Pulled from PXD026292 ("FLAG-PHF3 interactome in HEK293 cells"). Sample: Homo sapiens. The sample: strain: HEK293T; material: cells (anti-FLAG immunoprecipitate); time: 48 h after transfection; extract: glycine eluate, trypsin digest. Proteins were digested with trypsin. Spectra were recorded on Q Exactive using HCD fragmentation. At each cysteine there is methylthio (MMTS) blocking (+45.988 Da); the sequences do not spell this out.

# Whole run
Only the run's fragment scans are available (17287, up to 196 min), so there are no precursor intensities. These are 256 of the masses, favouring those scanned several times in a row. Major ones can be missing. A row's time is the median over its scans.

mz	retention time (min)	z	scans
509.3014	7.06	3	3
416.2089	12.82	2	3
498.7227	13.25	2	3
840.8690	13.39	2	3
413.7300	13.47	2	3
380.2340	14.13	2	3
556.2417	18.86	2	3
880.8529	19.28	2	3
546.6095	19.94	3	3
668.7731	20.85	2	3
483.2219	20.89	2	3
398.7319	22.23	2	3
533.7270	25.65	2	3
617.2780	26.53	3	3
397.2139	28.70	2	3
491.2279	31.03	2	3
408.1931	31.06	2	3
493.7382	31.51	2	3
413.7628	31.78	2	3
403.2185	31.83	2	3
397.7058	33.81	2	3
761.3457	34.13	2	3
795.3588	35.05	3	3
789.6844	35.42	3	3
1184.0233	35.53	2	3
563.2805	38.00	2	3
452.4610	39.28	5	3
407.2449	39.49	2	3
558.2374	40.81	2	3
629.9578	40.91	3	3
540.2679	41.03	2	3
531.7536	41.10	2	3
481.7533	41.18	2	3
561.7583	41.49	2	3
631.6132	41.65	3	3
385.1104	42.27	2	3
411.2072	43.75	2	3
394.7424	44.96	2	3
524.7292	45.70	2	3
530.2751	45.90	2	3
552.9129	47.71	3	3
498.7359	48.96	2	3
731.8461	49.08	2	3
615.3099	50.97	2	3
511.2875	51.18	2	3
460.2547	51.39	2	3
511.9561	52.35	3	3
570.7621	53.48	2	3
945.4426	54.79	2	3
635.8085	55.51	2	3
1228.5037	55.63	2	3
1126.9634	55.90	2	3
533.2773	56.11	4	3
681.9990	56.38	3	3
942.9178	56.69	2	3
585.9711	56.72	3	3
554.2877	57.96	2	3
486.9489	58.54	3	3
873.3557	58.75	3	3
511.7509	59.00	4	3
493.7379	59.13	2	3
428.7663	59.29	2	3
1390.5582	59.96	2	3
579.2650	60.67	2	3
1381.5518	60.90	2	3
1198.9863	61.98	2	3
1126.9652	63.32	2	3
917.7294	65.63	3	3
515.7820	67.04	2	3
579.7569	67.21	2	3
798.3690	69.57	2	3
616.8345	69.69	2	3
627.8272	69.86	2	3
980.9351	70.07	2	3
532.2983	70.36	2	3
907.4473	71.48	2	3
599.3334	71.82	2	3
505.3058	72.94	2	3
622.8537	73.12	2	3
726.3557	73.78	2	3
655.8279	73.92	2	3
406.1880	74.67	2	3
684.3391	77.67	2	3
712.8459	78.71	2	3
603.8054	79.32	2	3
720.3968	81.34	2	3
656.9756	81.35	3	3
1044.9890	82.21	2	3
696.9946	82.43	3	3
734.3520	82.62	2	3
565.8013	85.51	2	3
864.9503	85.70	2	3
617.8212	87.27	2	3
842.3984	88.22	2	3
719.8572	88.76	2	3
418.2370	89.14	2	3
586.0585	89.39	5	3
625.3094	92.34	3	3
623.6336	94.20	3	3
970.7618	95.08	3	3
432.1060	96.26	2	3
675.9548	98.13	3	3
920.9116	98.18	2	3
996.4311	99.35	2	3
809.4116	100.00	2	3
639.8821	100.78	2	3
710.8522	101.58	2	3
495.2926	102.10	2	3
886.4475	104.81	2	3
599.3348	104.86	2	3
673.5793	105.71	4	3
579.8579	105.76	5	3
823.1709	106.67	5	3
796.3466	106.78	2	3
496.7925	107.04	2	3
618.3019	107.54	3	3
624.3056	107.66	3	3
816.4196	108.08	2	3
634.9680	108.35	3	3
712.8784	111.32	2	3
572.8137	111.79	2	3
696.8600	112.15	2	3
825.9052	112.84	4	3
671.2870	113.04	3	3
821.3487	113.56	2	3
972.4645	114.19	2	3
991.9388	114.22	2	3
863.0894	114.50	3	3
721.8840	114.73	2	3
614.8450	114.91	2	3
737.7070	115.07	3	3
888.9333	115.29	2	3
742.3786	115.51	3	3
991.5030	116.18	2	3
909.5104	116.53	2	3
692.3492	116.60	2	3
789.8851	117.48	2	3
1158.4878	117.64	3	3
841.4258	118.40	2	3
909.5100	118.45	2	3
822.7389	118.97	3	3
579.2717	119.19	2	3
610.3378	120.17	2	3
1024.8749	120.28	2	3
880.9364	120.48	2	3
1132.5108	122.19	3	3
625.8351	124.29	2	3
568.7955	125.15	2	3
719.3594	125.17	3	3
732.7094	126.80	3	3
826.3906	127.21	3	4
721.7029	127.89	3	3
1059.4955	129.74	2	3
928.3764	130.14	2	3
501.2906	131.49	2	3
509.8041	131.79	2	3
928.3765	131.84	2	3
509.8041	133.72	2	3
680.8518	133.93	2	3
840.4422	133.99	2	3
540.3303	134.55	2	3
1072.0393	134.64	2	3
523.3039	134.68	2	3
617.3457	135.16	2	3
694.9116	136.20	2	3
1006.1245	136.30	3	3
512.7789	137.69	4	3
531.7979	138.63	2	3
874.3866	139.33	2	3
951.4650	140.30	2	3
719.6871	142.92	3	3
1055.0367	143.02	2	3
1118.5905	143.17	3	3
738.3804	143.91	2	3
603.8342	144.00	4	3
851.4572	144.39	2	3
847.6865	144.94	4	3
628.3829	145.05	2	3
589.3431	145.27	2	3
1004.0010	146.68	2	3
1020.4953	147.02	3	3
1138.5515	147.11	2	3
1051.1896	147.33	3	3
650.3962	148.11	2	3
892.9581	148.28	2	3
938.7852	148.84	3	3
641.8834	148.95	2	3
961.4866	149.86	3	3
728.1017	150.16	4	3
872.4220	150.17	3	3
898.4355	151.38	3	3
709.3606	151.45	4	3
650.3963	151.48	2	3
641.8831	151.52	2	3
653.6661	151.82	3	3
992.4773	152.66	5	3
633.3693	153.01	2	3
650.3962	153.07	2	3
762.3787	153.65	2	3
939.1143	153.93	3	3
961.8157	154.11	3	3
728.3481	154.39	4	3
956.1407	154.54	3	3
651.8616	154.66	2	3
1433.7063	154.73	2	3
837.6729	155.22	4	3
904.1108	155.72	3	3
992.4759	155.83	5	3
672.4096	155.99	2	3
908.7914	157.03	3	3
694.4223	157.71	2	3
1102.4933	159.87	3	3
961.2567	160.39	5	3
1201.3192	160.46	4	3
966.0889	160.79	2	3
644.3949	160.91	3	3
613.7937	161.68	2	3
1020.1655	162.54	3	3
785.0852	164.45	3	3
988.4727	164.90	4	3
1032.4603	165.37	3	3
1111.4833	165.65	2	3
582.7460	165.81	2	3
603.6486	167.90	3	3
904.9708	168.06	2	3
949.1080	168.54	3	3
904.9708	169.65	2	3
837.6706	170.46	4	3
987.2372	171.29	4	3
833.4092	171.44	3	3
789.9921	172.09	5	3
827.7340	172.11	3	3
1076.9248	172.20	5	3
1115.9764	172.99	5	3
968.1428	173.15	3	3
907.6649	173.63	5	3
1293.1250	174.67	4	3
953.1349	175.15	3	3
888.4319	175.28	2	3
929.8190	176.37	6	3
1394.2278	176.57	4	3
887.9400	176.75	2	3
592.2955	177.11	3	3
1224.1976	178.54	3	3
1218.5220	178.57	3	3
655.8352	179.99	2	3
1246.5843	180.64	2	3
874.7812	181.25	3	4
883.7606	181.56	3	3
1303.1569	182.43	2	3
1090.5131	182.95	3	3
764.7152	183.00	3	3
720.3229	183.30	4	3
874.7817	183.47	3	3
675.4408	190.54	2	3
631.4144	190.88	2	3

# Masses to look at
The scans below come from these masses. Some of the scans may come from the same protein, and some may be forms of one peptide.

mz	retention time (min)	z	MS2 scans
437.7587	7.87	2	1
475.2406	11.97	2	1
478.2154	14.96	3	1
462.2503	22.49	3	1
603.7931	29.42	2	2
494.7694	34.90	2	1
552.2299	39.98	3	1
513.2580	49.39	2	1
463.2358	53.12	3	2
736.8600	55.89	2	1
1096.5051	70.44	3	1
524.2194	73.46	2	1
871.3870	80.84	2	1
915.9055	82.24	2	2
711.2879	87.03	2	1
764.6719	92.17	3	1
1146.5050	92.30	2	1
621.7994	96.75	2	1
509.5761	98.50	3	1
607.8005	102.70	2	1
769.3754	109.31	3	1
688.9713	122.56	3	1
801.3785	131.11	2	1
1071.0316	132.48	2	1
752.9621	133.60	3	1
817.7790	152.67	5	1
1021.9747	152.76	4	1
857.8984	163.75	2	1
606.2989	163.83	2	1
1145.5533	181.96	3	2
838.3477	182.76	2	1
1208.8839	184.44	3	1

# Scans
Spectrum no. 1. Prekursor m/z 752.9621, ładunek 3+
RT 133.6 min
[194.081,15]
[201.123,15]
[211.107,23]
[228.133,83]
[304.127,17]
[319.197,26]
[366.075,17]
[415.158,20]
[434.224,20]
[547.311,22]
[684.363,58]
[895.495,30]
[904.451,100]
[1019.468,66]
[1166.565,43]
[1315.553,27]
Peak labels:
319.197 → y3
434.224 → y4
547.311 → y5
684.363 → y6
904.451 → y8
1019.468 → y9
1166.565 → y10
1315.553 → y11
228.133 → b2
201.123 → y2-NH3
211.107 → b2-NH3
366.075 → int(TCD)
Possible identities:
1. VQEGYTCDCFDGYHLDTAK [near certain]

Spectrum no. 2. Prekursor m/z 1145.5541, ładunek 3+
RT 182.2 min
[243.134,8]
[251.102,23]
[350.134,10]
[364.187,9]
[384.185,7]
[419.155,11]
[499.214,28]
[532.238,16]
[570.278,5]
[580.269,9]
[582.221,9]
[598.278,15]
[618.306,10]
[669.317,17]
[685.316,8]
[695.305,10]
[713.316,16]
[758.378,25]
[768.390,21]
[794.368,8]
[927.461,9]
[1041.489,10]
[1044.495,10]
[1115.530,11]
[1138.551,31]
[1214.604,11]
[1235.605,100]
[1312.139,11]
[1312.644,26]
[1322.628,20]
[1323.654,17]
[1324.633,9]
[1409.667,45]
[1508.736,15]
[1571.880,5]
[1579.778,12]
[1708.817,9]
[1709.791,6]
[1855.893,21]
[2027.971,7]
Peak labels:
758.378 → y6
1041.489 → y9
1138.551 → y10
1235.605 → y11
618.306 → y11++
1322.628 → y12
1508.736 → y14
1708.817 → y16
1312.139 → y25++
251.102 → b2
364.187 → b3
713.316 → b6
1409.667 → b13
1579.778 → b15
1855.893 → b17
532.238 → b5-H2O
695.305 → b6-H2O
794.368 → b7-H2O
1709.791 → b16-NH3
685.316 → a6
243.134 → int(IE)
350.134 → int(EGY)
384.185 → int(PSQA)
499.214 → int(PSQAD)
1312.644 → y25++ isotope
Possible identities:
1. SYIEGYVPSQADVAVFEAVSSPPPADLCHALR [very likely]

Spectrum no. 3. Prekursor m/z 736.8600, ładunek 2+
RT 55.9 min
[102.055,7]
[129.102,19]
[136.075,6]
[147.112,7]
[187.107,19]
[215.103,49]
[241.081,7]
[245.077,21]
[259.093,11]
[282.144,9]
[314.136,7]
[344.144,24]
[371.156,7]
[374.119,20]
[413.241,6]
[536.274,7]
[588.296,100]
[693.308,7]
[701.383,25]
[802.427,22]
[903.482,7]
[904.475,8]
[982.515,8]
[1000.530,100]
Peak labels:
147.112 → y1
588.296 → y6
701.383 → y7
802.427 → y8
903.482 → y9
1000.530 → y10
215.103 → b2
344.144 → b3
129.102 → y1-H2O
982.515 → y10-H2O
187.107 → a2
241.081 → int(EE-H2O)
245.077 → int(DE)
259.093 → int(EE)
371.156 → int(PSGE)
374.119 → int(DEE)
413.241 → int(PTTL)
102.055 → immonium E
Possible identities:
1. VDEEPTTLPSGEAK [near certain]

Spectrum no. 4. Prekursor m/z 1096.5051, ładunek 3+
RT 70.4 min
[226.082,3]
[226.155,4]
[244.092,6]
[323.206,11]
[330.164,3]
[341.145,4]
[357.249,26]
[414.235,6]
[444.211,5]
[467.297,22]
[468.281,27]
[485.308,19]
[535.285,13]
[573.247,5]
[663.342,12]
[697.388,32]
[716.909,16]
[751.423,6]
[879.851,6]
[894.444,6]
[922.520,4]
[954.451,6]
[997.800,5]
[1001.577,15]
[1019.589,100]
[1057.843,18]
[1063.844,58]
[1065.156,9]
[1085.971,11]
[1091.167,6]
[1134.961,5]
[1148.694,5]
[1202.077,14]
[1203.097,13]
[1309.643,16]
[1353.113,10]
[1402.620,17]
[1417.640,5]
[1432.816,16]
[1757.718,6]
Peak labels: no assignments
Possible identities: no confident match

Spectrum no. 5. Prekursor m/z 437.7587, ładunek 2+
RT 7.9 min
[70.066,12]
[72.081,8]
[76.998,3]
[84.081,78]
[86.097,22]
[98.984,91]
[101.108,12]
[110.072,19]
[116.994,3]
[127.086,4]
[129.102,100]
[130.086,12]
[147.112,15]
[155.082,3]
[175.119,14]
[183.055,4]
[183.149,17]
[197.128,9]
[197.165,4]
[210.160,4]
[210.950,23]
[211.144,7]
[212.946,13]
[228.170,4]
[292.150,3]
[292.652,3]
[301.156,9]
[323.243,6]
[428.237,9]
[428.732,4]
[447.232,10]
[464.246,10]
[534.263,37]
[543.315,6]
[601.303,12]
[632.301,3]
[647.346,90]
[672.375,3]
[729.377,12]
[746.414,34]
Peak labels:
175.119 → y1
447.232 → y4
534.263 → y5
647.346 → y6
746.414 → y7
228.170 → b2
210.160 → b2-H2O
211.144 → b2-NH3
323.243 → b3-H2O
101.108 → a1
72.081 → immonium V
84.081 → immonium K-NH3
86.097 → immonium L/I
Possible identities:
1. KVISSANR [near certain]

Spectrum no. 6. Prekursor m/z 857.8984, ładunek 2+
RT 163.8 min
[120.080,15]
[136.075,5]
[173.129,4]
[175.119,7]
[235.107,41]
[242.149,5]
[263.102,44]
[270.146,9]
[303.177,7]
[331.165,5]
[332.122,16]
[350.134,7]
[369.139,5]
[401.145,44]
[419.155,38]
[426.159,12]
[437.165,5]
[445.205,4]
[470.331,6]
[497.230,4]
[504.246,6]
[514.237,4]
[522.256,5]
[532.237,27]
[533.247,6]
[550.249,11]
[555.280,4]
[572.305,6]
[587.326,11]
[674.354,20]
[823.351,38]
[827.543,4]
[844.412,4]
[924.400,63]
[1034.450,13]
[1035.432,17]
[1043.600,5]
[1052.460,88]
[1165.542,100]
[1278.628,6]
Peak labels:
175.119 → y1
303.177 → y2
587.326 → y5
674.354 → y6
823.351 → y7
924.400 → y8
1052.460 → y9
1165.542 → y10
1278.628 → y11
263.102 → b2
350.134 → b3
437.165 → b4
550.249 → b5
1034.450 → y9-H2O
1035.432 → y9-NH3
332.122 → b3-H2O
419.155 → b4-H2O
532.237 → b5-H2O
235.107 → a2
522.256 → a5
242.149 → int(IQ)
120.080 → immonium F
Possible identities:
1. DFSSIIQTCSGNIQR [near certain]

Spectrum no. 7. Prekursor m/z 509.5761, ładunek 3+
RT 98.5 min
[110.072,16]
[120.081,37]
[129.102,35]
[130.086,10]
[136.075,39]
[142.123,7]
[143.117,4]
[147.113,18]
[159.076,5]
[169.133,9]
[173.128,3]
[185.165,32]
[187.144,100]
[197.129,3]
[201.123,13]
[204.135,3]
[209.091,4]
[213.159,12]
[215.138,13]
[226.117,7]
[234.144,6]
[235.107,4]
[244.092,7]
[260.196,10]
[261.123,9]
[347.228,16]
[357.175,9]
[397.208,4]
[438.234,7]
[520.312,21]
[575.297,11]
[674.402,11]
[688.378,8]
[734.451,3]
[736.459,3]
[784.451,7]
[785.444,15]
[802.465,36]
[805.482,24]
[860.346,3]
Peak labels:
147.113 → y1
204.135 → y2
438.234 → y4
575.297 → y5
688.378 → y6
129.102 → y1-H2O
130.086 → y1-NH3
226.117 → b2-H2O
110.072 → immonium H
120.081 → immonium F
136.075 → immonium Y
Possible identities:
1. DKADFCIIHYAGK [very likely]

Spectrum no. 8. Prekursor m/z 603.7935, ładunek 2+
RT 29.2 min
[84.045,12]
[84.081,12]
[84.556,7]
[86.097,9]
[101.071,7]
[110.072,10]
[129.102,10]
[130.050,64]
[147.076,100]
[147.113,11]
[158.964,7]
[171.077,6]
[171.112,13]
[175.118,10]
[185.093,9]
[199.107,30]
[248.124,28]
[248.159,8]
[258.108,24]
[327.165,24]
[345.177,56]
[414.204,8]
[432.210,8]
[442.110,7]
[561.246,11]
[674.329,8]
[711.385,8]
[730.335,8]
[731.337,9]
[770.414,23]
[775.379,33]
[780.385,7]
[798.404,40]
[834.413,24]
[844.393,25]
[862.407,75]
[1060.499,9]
Peak labels:
147.076 → y1
248.124 → y2
345.177 → y3
432.210 → y4
414.204 → b3
561.246 → b4
674.329 → b5
775.379 → b6
862.407 → b7
1060.499 → b9
130.050 → y1-NH3
327.165 → y3-H2O
844.393 → b7-H2O
834.413 → a7
171.112 → int(PT-CO)
185.093 → int(SP)
199.107 → int(PT)
258.108 → int(EQ)
84.045 → immonium E-H2O
86.097 → immonium L/I
101.071 → immonium Q
Possible identities:
1. REQM(+15.99)LTSPTQ [near certain]

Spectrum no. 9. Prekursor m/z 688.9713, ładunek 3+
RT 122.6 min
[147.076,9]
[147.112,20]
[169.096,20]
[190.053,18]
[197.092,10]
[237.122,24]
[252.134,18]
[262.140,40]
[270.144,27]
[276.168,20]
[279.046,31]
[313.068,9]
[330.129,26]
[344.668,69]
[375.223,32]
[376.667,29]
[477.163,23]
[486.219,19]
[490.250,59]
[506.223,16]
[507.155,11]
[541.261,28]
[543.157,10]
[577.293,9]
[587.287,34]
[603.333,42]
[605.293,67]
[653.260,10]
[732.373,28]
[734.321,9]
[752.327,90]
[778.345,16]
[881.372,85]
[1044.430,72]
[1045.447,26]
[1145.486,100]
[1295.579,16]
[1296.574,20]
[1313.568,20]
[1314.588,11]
Peak labels:
147.112 → y1
262.140 → y2
375.223 → y3
490.250 → y4
603.333 → y5
732.373 → y6
881.372 → y7
1044.430 → y8
1145.486 → y9
1313.568 → y11
276.168 → b2
506.223 → b4
605.293 → b5
752.327 → b6
376.667 → b6++
587.287 → b5-H2O
734.321 → b6-H2O
577.293 → a5
169.096 → int(PA)
252.134 → int(PAT-H2O)
270.144 → int(PAT)
279.046 → int(CE)
313.068 → int(YC)
330.129 → int(DDV)
477.163 → int(DDVM(+15.99))
507.155 → int(CEID)
543.157 → int(TYCE)
Possible identities:
1. FKDDVM(+15.99)PATYCEIDLDK [near certain]

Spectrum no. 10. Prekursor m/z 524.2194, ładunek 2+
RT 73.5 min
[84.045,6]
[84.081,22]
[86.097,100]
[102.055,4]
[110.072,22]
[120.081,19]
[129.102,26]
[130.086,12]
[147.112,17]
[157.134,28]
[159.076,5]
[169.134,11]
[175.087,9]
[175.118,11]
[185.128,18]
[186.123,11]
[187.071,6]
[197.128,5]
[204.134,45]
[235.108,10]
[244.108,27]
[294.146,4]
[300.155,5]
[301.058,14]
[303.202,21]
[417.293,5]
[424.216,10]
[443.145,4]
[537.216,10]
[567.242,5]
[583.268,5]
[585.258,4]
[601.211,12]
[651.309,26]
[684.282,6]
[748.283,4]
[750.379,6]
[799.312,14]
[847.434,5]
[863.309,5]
Peak labels:
147.112 → y1
294.146 → y2
443.145 → y3
601.211 → y5
748.283 → y6
863.309 → y7
185.128 → b2
300.155 → b3
129.102 → y1-H2O
130.086 → y1-NH3
537.216 → y5-CH4SO
684.282 → y6-CH4SO
799.312 → y7-CH4SO
157.134 → a2
84.081 → immonium K-NH3
86.097 → immonium L/I
120.081 → immonium F
Possible identities:
1. LADFGTCM(+15.99)K [near certain]

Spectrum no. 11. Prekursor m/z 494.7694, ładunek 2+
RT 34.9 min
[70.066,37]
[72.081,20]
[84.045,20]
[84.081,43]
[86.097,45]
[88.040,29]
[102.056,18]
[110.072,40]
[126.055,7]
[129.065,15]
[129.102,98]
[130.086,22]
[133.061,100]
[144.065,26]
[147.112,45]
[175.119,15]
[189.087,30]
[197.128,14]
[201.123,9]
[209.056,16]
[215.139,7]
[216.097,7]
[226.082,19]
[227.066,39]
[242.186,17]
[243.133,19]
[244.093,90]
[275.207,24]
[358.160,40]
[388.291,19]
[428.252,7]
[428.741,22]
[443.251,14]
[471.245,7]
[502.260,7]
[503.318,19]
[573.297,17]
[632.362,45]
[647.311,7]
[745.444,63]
Peak labels:
147.112 → y1
275.207 → y2
388.291 → y3
503.318 → y4
632.362 → y5
745.444 → y6
244.093 → b2
129.102 → y1-H2O
130.086 → y1-NH3
428.252 → y7-H2O++
428.741 → y7-NH3++
226.082 → b2-H2O
227.066 → b2-NH3
88.040 → a1
216.097 → a2
215.139 → int(LE-CO)
242.186 → int(LK)
243.133 → int(LE)
358.160 → int(LED)
471.245 → int(LEDL)
84.045 → immonium E-H2O
84.081 → immonium K-NH3
86.097 → immonium L/I
102.056 → immonium E
Possible identities:
1. DQLEDLKK [near certain]

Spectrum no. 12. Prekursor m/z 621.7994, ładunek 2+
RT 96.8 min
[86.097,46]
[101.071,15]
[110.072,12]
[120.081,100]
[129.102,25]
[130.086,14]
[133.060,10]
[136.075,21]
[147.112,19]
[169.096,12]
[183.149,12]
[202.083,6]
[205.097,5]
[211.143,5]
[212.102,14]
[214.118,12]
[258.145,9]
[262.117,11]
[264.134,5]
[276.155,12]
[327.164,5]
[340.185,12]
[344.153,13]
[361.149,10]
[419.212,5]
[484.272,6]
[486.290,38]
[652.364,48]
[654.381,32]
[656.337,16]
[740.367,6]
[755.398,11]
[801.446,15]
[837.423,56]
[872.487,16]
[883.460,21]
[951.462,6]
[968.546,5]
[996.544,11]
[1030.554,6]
Peak labels:
147.112 → y1
740.367 → y6
837.423 → y7
419.212 → y7++
951.462 → y8
129.102 → y1-H2O
130.086 → y1-NH3
264.134 → a3
101.071 → immonium Q
120.081 → immonium F
Possible identities:
1. SGFNPNQGFFK [very likely]

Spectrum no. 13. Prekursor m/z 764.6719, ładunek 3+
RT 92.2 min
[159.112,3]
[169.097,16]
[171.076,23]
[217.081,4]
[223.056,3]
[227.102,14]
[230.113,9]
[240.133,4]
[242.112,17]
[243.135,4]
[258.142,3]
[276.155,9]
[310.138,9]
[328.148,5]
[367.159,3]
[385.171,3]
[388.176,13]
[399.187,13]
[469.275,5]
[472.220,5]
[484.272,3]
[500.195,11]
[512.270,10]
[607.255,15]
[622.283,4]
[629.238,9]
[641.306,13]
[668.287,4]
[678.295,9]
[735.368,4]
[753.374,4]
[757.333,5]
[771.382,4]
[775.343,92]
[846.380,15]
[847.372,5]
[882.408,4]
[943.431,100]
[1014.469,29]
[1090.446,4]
Peak labels:
276.155 → y2
607.255 → y5
678.295 → y6
775.343 → y7
388.176 → y7++
846.380 → y8
943.431 → y9
472.220 → y9++
1014.469 → y10
771.382 → b8
258.142 → y2-H2O
757.333 → y7-H2O
171.076 → b2-H2O
242.112 → b3-H2O
753.374 → b8-H2O
882.408 → b9-H2O
169.097 → int(AP)
217.081 → int(SE)
227.102 → int(PE)
230.113 → int(TQ)
240.133 → int(APA)
243.135 → int(IE)
310.138 → int(PET-H2O)
328.148 → int(PET)
385.171 → int(PASE)
399.187 → int(TAPE)
500.195 → int(PASED)
512.270 → int(PETAI)
629.238 → int(PASEDE)
Possible identities:
1. STAPETAIECTQAPAPASEDEK [very likely]

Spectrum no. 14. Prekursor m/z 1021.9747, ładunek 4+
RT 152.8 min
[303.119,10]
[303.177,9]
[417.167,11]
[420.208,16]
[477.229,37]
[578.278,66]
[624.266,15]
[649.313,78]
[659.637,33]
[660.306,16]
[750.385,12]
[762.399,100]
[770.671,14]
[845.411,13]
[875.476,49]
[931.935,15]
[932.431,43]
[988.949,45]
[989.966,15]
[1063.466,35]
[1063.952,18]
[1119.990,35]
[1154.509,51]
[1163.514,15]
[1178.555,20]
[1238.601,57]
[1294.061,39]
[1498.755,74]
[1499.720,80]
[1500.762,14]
Peak labels:
420.208 → y4
477.229 → y5
578.278 → y6
649.313 → y7
762.399 → y8
875.476 → y9
1498.755 → y14
417.167 → b4
931.935 → b18++
988.949 → b19++
659.637 → b19+++
1063.466 → b20++
1119.990 → b21++
1163.514 → b22++
1294.061 → b24++
1154.509 → b22-H2O++
624.266 → int(PYSEF)
Possible identities:
1. SNNTSKPSHSVDAHTAEVNCLSFNPYSEFILATGSADK [very likely]

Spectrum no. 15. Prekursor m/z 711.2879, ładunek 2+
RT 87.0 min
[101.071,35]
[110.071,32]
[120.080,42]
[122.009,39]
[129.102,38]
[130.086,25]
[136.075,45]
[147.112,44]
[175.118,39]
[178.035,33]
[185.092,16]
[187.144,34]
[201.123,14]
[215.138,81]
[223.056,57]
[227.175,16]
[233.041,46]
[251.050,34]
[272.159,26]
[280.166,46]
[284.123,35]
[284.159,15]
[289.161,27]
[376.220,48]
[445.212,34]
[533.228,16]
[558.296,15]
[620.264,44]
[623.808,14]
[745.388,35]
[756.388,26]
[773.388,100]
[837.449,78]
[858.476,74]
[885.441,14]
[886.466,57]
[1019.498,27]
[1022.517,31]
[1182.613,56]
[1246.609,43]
Peak labels:
147.112 → y1
376.220 → y4
837.449 → y8
1022.517 → y10
251.050 → b2
129.102 → y1-H2O
130.086 → y1-NH3
201.123 → y2-NH3
272.159 → y3-NH3
233.041 → b2-H2O
122.009 → a1
223.056 → a2
101.071 → immonium Q
136.075 → immonium Y
Possible identities:
1. CTCGQGYQLSAAK [very likely]

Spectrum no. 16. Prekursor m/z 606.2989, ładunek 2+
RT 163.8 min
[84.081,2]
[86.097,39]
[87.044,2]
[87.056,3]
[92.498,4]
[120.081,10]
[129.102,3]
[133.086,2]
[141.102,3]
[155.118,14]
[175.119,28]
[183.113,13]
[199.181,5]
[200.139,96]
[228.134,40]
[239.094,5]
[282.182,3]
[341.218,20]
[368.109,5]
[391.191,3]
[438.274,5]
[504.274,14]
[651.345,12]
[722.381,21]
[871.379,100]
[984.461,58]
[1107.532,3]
Peak labels:
175.119 → y1
391.191 → y3
504.274 → y4
651.345 → y5
722.381 → y6
871.379 → y7
984.461 → y8
228.134 → b2
341.218 → b3
87.056 → a1
200.139 → a2
368.109 → int(CAF)
86.097 → immonium L/I
120.081 → immonium F
Possible identities:
1. NLICAFLTDR [near certain]

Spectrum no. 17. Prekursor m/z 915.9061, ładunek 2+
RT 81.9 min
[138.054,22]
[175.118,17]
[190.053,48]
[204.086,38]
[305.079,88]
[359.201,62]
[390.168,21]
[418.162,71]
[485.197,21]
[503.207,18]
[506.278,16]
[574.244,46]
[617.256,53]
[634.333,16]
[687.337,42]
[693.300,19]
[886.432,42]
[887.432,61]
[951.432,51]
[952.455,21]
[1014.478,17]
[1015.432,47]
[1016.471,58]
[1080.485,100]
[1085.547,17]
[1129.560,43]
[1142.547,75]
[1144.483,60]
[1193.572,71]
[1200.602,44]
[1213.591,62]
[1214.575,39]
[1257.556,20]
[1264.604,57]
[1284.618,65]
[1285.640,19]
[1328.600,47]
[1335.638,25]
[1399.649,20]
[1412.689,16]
Peak labels:
175.118 → y1
506.278 → y4
634.333 → y5
1015.432 → y8
1144.483 → y9
1257.556 → y10
1328.600 → y11
1399.649 → y12
503.207 → b6
574.244 → b7
687.337 → b8
951.432 → y8-CH4SO
1080.485 → y9-CH4SO
1193.572 → y10-CH4SO
1264.604 → y11-CH4SO
1335.638 → y12-CH4SO
485.197 → b6-H2O
Possible identities:
1. DTSGAAALEMM(+31.99)SQAM(+15.99)IR [toss-up]
2. DTSGAAALEM(+31.99)MSQAM(+15.99)IR [toss-up]
These differ only in where the modification sits.

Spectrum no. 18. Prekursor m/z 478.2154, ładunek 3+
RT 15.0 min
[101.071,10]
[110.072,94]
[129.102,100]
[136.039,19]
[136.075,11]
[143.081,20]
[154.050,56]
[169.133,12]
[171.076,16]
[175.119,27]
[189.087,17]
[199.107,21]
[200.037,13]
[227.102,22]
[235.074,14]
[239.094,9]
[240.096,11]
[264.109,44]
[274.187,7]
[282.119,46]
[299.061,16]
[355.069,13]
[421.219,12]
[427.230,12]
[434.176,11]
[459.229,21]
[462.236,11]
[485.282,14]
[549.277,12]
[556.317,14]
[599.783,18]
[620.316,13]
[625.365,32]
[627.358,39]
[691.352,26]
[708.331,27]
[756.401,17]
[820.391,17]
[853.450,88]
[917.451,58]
Peak labels:
175.119 → y1
274.187 → y2
421.219 → y3
549.277 → y4
620.316 → y5
691.352 → y6
820.391 → y7
917.451 → y8
459.229 → y8++
599.783 → y11++
235.074 → b2
485.282 → y4-CH4SO
556.317 → y5-CH4SO
627.358 → y6-CH4SO
756.401 → y7-CH4SO
853.450 → y8-CH4SO
427.230 → y8-CH4SO++
171.076 → b2-CH4SO
264.109 → int(SGH-H2O)
282.119 → int(SGH)
101.071 → immonium Q
110.072 → immonium H
Possible identities:
1. SM(+15.99)SGHPEAAQM(+15.99)VR [near certain]

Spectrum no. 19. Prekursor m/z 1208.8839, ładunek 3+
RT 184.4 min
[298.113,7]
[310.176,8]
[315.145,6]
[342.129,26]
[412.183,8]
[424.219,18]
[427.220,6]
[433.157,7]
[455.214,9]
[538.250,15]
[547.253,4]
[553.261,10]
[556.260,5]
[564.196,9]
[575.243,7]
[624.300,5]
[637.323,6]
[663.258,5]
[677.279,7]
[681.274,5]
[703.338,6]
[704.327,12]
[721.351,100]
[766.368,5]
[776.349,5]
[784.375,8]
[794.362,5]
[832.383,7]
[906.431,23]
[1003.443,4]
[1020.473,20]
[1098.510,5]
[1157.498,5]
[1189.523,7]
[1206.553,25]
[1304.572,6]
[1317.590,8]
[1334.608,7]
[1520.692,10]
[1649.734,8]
Peak labels:
310.176 → y2
424.219 → y3
553.261 → y4
624.300 → y5
721.351 → y6
906.431 → y8
1020.473 → y9
1206.553 → y10
1334.608 → y11
1520.692 → y12
1649.734 → y13
681.274 → b6
794.362 → b7
1157.498 → b10
1304.572 → b11
703.338 → y6-H2O
704.327 → y6-NH3
832.383 → y7-NH3
1003.443 → y9-NH3
1189.523 → y10-NH3
1317.590 → y11-NH3
776.349 → b7-H2O
766.368 → a7
315.145 → int(WQ)
412.183 → int(PAEN)
575.243 → int(PAENY)
Possible identities:
1. VSLTCMITDFFP(+15.99)EDITVEWQWNGQPAENYK with an M+1 precursor [very likely]
2. VSLTCMITDFFPEDITVEW(+15.99)QWNGQPAENYK with an M+1 precursor [long shot]
These differ only in where the modification sits.

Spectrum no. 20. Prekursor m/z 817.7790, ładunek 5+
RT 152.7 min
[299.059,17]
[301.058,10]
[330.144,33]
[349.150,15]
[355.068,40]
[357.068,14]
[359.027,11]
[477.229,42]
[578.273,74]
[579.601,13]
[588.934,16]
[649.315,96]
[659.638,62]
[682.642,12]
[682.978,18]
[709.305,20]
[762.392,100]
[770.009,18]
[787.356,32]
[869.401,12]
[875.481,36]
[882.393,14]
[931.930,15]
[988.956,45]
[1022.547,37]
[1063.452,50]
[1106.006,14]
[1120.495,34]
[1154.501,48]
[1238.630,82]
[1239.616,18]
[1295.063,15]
Same neutral mass as scan 14, at another charge and at about the same time. Recurring here: scan 14's b19++, b19+++, b20++, y5, y6, y7, y8 and y9.
Peak labels:
477.229 → y5
578.273 → y6
649.315 → y7
762.392 → y8
875.481 → y9
1022.547 → y10
1238.630 → y12
882.393 → b17++
931.930 → b18++
988.956 → b19++
659.638 → b19+++
1063.452 → b20++
709.305 → b20+++
1154.501 → b22-H2O++
349.150 → int(SFN)
Possible identities:
1. SNNTSKPSHSVDAHTAEVNCLSFNPYSEFILATGSADK [very likely]

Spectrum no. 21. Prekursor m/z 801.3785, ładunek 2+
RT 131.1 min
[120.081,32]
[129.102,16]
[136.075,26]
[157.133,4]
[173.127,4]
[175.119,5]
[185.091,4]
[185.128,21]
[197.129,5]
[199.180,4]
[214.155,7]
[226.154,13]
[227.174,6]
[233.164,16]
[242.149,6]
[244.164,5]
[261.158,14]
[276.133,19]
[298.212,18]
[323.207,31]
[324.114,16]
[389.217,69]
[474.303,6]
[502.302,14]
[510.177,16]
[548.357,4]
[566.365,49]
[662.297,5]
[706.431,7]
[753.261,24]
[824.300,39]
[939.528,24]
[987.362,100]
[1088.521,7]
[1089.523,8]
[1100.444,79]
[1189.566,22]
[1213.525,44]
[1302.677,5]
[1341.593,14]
Peak labels:
175.119 → y1
324.114 → y2
510.177 → y4
753.261 → y6
824.300 → y7
987.362 → y8
1100.444 → y9
1213.525 → y10
1341.593 → y11
261.158 → b2
389.217 → b3
502.302 → b4
662.297 → y11-H2O++
233.164 → a2
474.303 → a4
199.180 → int(IL-CO)
214.155 → int(QI-CO)
227.174 → int(IL)
242.149 → int(QI)
276.133 → int(FQ)
120.081 → immonium F
136.075 → immonium Y
Possible identities:
1. IFQILYANEGECR [near certain]

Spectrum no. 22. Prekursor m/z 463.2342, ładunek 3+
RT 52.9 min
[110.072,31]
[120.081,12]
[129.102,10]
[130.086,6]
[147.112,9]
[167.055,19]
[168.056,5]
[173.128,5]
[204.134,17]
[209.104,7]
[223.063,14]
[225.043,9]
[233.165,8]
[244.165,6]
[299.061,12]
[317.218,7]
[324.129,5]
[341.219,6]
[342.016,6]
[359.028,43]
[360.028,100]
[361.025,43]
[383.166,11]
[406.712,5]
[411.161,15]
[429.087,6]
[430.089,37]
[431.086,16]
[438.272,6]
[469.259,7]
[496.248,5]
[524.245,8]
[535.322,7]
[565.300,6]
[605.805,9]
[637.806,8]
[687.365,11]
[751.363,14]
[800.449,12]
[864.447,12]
Peak labels:
147.112 → y1
204.134 → y2
317.218 → y3
565.300 → y5
751.363 → y7
864.447 → y8
637.806 → y12++
524.245 → b5
129.102 → y1-H2O
130.086 → y1-NH3
687.365 → y7-CH4SO
800.449 → y8-CH4SO
605.805 → y12-CH4SO++
173.128 → a2
496.248 → a5
324.129 → int(DAH)
411.161 → int(SDAH)
110.072 → immonium H
Possible identities:
1. ISDAHLADTM(+15.99)IGK [near certain]

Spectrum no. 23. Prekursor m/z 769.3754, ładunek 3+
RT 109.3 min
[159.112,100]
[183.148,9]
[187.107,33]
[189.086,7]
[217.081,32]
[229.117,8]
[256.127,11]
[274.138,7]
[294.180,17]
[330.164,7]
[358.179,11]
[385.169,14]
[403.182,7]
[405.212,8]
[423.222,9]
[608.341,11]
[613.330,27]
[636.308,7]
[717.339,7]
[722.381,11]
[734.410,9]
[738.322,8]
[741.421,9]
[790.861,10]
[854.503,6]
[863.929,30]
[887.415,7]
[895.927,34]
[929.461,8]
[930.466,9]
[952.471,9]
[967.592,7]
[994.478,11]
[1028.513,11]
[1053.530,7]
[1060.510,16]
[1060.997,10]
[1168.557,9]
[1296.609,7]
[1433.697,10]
Peak labels:
294.180 → y2
423.222 → y3
608.341 → y5
722.381 → y6
1053.530 → y8
1168.557 → y9
1296.609 → y10
1433.697 → y11
717.339 → y11++
790.861 → y12++
895.927 → y14++
952.471 → y15++
1060.510 → y17++
187.107 → b2
274.138 → b3
403.182 → b4
405.212 → y3-H2O
863.929 → y14-CH4SO++
887.415 → y14-NH3++
1028.513 → y17-CH4SO++
256.127 → b3-H2O
385.169 → b4-H2O
159.112 → a2
189.086 → int(SE-CO)
217.081 → int(SE)
330.164 → int(SEL)
358.179 → int(PIM(+15.99))
738.322 → int(PIM(+15.99)HQD)
Possible identities:
1. SVSELPIM(+15.99)HQDW(+31.99)LNGKEFK [very likely]

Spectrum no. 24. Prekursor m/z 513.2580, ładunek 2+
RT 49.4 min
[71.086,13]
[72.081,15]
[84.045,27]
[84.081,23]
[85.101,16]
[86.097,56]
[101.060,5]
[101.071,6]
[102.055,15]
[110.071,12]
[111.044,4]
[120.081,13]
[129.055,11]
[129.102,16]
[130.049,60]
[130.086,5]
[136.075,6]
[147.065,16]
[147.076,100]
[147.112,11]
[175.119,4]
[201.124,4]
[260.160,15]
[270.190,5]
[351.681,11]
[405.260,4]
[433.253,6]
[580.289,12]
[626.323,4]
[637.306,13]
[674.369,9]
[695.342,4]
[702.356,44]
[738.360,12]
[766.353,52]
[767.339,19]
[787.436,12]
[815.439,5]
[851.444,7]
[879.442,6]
Peak labels:
147.076 → y1
260.160 → y2
270.190 → b2
433.253 → b3
580.289 → b4
637.306 → b5
766.353 → b6
879.442 → b7
130.049 → y1-NH3
702.356 → b6-CH4SO
815.439 → b7-CH4SO
405.260 → a3
738.360 → a6
851.444 → a7
84.045 → immonium E-H2O
86.097 → immonium L/I
101.071 → immonium Q
102.055 → immonium E
136.075 → immonium Y
Possible identities:
1. RLYM(+15.99)GEIQ [near certain]

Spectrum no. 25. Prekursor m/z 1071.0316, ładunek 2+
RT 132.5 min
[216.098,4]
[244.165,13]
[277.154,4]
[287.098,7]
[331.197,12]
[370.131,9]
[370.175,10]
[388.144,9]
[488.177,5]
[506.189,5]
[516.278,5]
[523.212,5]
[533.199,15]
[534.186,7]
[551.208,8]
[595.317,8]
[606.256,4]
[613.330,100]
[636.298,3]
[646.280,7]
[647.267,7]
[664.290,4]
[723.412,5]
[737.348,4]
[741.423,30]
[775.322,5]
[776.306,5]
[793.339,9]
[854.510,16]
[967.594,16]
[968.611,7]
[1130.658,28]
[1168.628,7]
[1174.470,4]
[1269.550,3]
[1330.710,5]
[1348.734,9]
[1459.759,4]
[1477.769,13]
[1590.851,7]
Peak labels:
595.317 → y5
1477.769 → y13
1590.851 → y14
551.208 → b4
664.290 → b5
1459.759 → y13-H2O
533.199 → b4-H2O
646.280 → b5-H2O
775.322 → b6-NH3
523.212 → a4
636.298 → a5
Possible identities:
1. M(+15.99)EHHLQRAISAQQVYGEK [toss-up]

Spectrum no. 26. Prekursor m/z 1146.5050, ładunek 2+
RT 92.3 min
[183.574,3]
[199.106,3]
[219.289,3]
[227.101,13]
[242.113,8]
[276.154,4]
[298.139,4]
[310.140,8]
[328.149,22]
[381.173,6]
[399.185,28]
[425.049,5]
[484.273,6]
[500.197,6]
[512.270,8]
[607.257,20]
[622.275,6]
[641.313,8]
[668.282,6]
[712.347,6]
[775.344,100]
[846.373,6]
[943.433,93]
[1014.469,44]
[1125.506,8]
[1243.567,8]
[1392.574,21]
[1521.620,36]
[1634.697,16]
The same neutral mass as scan 13, in a different charge state and at about the same time. Recurring here: that scan's y2, y5, y7, y8, y9 and y10.
Peak labels:
276.154 → y2
607.257 → y5
775.344 → y7
846.373 → y8
943.433 → y9
1014.469 → y10
1243.567 → y12
1392.574 → y13
1521.620 → y14
1634.697 → y15
1125.506 → y11-NH3
242.113 → b3-H2O
199.106 → int(PE-CO)
227.101 → int(PE)
298.139 → int(APE)
310.140 → int(PET-H2O)
328.149 → int(PET)
399.185 → int(TAPE)
500.197 → int(PASED)
512.270 → int(PETAI)
641.313 → int(PETAIE)
Possible identities:
1. STAPETAIECTQAPAPASEDEK [very likely]

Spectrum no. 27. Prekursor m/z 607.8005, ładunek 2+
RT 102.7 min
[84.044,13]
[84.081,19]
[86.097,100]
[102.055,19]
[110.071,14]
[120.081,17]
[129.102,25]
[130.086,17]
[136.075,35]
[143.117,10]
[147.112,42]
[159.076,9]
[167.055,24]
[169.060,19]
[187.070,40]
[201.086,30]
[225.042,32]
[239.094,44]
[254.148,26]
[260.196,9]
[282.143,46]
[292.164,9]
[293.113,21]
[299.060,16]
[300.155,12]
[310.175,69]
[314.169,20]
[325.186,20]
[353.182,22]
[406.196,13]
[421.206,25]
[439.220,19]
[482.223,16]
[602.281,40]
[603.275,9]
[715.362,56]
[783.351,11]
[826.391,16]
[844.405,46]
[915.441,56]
Peak labels:
147.112 → y1
310.175 → y2
439.220 → y3
602.281 → y4
715.362 → y5
844.405 → y6
915.441 → y7
187.070 → b2
300.155 → b3
129.102 → y1-H2O
130.086 → y1-NH3
292.164 → y2-H2O
421.206 → y3-H2O
826.391 → y6-H2O
169.060 → b2-H2O
282.143 → b3-H2O
353.182 → b4-H2O
482.223 → b5-H2O
102.055 → a1
159.076 → a2
201.086 → int(AE)
293.113 → int(YE)
314.169 → int(LAE)
406.196 → int(ELY)
84.044 → immonium E-H2O
84.081 → immonium K-NH3
86.097 → immonium L/I
136.075 → immonium Y
Possible identities:
1. EGLAELYEYK [near certain]

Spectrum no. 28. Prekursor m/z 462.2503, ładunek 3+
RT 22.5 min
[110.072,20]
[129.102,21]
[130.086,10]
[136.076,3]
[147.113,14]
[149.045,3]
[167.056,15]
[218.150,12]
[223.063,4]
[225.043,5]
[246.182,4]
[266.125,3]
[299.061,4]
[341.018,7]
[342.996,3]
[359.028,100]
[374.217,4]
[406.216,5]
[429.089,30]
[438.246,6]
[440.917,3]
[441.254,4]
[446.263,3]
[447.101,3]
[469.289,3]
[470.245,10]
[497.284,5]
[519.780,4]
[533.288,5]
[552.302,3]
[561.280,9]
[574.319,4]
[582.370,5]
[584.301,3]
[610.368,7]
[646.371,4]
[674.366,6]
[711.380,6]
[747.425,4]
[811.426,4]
Peak labels:
147.113 → y1
218.150 → y2
446.263 → y4
574.319 → y5
711.380 → y6
561.280 → b5
674.366 → b6
811.426 → b7
406.216 → b7++
470.245 → b8++
519.780 → b9++
584.301 → b10++
129.102 → y1-H2O
130.086 → y1-NH3
497.284 → b5-CH4SO
610.368 → b6-CH4SO
747.425 → b7-CH4SO
533.288 → a5
646.371 → a6
440.917 → precursor-CH4SO+++
110.072 → immonium H
441.254 → precursor-CH4SO+++ isotope
Possible identities:
1. RTGM(+15.99)VIHQVEAK [near certain]

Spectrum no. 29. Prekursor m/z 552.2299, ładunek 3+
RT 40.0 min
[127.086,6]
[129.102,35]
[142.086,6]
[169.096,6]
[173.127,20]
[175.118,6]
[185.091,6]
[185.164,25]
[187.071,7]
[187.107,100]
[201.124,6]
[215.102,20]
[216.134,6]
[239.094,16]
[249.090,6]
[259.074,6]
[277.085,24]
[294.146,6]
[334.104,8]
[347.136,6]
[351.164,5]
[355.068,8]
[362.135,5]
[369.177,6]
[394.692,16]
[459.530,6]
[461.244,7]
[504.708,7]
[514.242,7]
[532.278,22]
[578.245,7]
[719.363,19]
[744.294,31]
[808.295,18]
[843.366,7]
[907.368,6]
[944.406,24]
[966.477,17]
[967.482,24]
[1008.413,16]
Peak labels:
578.245 → y4
347.136 → y5++
808.295 → y6
907.368 → y7
1008.413 → y8
504.708 → y8++
215.102 → b2
362.135 → b3
129.102 → y1-H2O
944.406 → b9-H2O
187.107 → a2
334.104 → int(M(+15.99)EG)
Possible identities:
1. DVM(+15.99)EGVTVDDHMM(+31.99)K [toss-up]
2. DVM(+15.99)EGVTVDDHM(+31.99)MK [toss-up]
These differ only in where the modification sits.

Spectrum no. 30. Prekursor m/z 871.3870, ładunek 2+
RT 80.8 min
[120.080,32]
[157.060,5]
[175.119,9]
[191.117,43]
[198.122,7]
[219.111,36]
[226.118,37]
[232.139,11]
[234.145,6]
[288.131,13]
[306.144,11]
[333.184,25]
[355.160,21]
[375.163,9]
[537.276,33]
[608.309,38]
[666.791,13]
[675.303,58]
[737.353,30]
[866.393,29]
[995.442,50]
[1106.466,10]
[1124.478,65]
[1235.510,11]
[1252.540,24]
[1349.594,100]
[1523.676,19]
Peak labels:
175.119 → y1
232.139 → y2
333.184 → y3
537.276 → y5
608.309 → y6
737.353 → y7
866.393 → y8
995.442 → y9
1124.478 → y10
1252.540 → y11
1349.594 → y12
675.303 → y12++
1523.676 → y14
219.111 → b2
306.144 → b3
1106.466 → y10-H2O
1235.510 → y11-NH3
666.791 → y12-NH3++
288.131 → b3-H2O
375.163 → b4-H2O
191.117 → a2
198.122 → int(PQ-CO)
226.118 → int(PQ)
355.160 → int(PQE)
120.080 → immonium F
Possible identities:
1. AFSSPQEEEEAGFTGR [near certain]

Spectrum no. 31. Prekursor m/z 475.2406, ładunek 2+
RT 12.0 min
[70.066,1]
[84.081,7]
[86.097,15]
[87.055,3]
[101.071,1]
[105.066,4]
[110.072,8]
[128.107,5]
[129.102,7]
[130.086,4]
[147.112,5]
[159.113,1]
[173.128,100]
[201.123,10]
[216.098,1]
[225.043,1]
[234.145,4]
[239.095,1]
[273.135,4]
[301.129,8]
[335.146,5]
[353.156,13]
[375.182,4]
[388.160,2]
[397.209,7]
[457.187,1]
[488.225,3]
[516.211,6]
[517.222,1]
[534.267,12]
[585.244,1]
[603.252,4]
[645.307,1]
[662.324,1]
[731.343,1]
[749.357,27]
Peak labels:
147.112 → y1
234.145 → y2
397.209 → y3
534.267 → y4
662.324 → y5
749.357 → y6
375.182 → y6++
201.123 → b2
129.102 → y1-H2O
130.086 → y1-NH3
731.343 → y6-H2O
173.128 → a2
216.098 → int(SQ)
273.135 → int(HY-CO)
301.129 → int(HY)
335.146 → int(SQH-H2O)
353.156 → int(SQH)
388.160 → int(HYS)
84.081 → immonium K-NH3
86.097 → immonium L/I
101.071 → immonium Q
110.072 → immonium H
Possible identities:
1. SISQHYSK [near certain]

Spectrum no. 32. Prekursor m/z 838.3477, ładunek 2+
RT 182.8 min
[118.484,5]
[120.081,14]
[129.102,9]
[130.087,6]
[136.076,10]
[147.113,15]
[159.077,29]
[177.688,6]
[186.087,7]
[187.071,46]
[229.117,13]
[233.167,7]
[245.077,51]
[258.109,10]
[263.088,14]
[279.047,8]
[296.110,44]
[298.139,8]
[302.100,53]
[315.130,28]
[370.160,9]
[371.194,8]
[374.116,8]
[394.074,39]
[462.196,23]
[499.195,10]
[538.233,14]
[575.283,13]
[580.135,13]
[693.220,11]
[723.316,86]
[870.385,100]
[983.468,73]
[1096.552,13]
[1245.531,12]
Peak labels:
147.113 → y1
296.110 → y2
538.233 → y4
723.316 → y6
870.385 → y7
983.468 → y8
1096.552 → y9
187.071 → b2
302.100 → b3
580.135 → b5
693.220 → b6
129.102 → y1-H2O
130.087 → y1-NH3
159.077 → a2
186.087 → int(GQ)
245.077 → int(DE)
258.109 → int(QE)
263.088 → int(CL)
279.047 → int(EC)
315.130 → int(GQE)
371.194 → int(QEI)
394.074 → int(DEC)
462.196 → int(FGQE)
120.081 → immonium F
Possible identities:
1. DADECLLFGQEICK [near certain]

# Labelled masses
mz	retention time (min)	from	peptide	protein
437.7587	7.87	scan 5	KVISSANR	RPL8
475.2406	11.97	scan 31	SISQHYSK	PAF1
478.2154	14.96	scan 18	SM(+15.99)SGHPEAAQM(+15.99)VR	CKAP5
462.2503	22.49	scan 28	RTGM(+15.99)VIHQVEAK	SPIN1 (or a close relative)
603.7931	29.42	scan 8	REQM(+15.99)LTSPTQ	AGK
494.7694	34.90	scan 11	DQLEDLKK	ROCK1 (or a close relative)
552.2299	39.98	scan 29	DVM(+15.99)EGVTVDDHMM(+31.99)K (site uncertain)	ZNF326
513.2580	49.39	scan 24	RLYM(+15.99)GEIQ	SNRNP40
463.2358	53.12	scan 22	ISDAHLADTM(+15.99)IGK	SPIN1
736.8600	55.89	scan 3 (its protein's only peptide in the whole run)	VDEEPTTLPSGEAK	WASHC2A (or a close relative) (rests on one peptide)
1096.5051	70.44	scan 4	not assigned	-
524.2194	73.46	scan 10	LADFGTCM(+15.99)K	ROCK1 (or a close relative)
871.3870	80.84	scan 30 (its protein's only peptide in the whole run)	AFSSPQEEEEAGFTGR	ELOA (rests on one peptide)
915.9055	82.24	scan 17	DTSGAAALEMM(+31.99)SQAM(+15.99)IR (site uncertain)	PAF1
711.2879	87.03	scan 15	CTCGQGYQLSAAK	LTBP1
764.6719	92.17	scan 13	STAPETAIECTQAPAPASEDEK	CHD4
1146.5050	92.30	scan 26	STAPETAIECTQAPAPASEDEK	CHD4
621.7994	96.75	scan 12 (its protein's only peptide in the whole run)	SGFNPNQGFFK	UBE3C (rests on one peptide)
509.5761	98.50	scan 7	DKADFCIIHYAGK	MYH9 (or a close relative)
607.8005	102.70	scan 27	EGLAELYEYK	CKAP5
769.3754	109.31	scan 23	SVSELPIM(+15.99)HQDW(+31.99)LNGKEFK	-
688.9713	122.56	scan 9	FKDDVM(+15.99)PATYCEIDLDK	TM9SF3
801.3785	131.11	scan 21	IFQILYANEGECR	ROCK1
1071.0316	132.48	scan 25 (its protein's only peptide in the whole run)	M(+15.99)EHHLQRAISAQQVYGEK (uncertain)	EPC1, if the peptide is right (rests on one peptide)
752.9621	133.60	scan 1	VQEGYTCDCFDGYHLDTAK	LTBP1
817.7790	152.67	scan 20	SNNTSKPSHSVDAHTAEVNCLSFNPYSEFILATGSADK	RBBP4
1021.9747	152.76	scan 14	SNNTSKPSHSVDAHTAEVNCLSFNPYSEFILATGSADK	RBBP4
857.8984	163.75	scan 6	DFSSIIQTCSGNIQR	STX12
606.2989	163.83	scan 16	NLICAFLTDR	ROCK1 (or a close relative)
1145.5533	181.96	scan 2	SYIEGYVPSQADVAVFEAVSSPPPADLCHALR	EEF1B2
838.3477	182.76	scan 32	DADECLLFGQEICK	LTBP1
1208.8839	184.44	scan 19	VSLTCMITDFFP(+15.99)EDITVEWQWNGQPAENYK with an M+1 precursor (site uncertain)	-

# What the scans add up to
- Scans 1, 15 and 32: 3 peptides of Latent-transforming growth factor beta-binding protein 1 (LTBP1, Q14766). These scans cover residues 1103-1115, 1424-1437 and 1639-1657 of its 1721 residues.
- Scans 10, 11, 16 and 21: 4 peptides of Rho-associated protein kinase 1 (ROCK1, Q13464). These scans cover residues 214-222, 311-320, 521-528 and 1195-1207 of its 1354 residues. 3 of the peptides could also come from a close relative.
- Scans 17 and 31: 2 peptides of RNA polymerase II-associated factor 1 homolog (PAF1, Q8N7H5). These scans cover residues 189-196 and 231-247 of its 531 residues.
- Scans 18 and 27: 2 peptides of Cytoskeleton-associated protein 5 (CKAP5, Q14008). These scans cover residues 1469-1481 and 1848-1857 of its 2032 residues.
- Scans 22 and 28: 2 peptides of Spindlin-1 (SPIN1, Q9Y657). These scans cover residues 123-135 and 228-239 of its 262 residues. 1 of the peptides could also come from a close relative.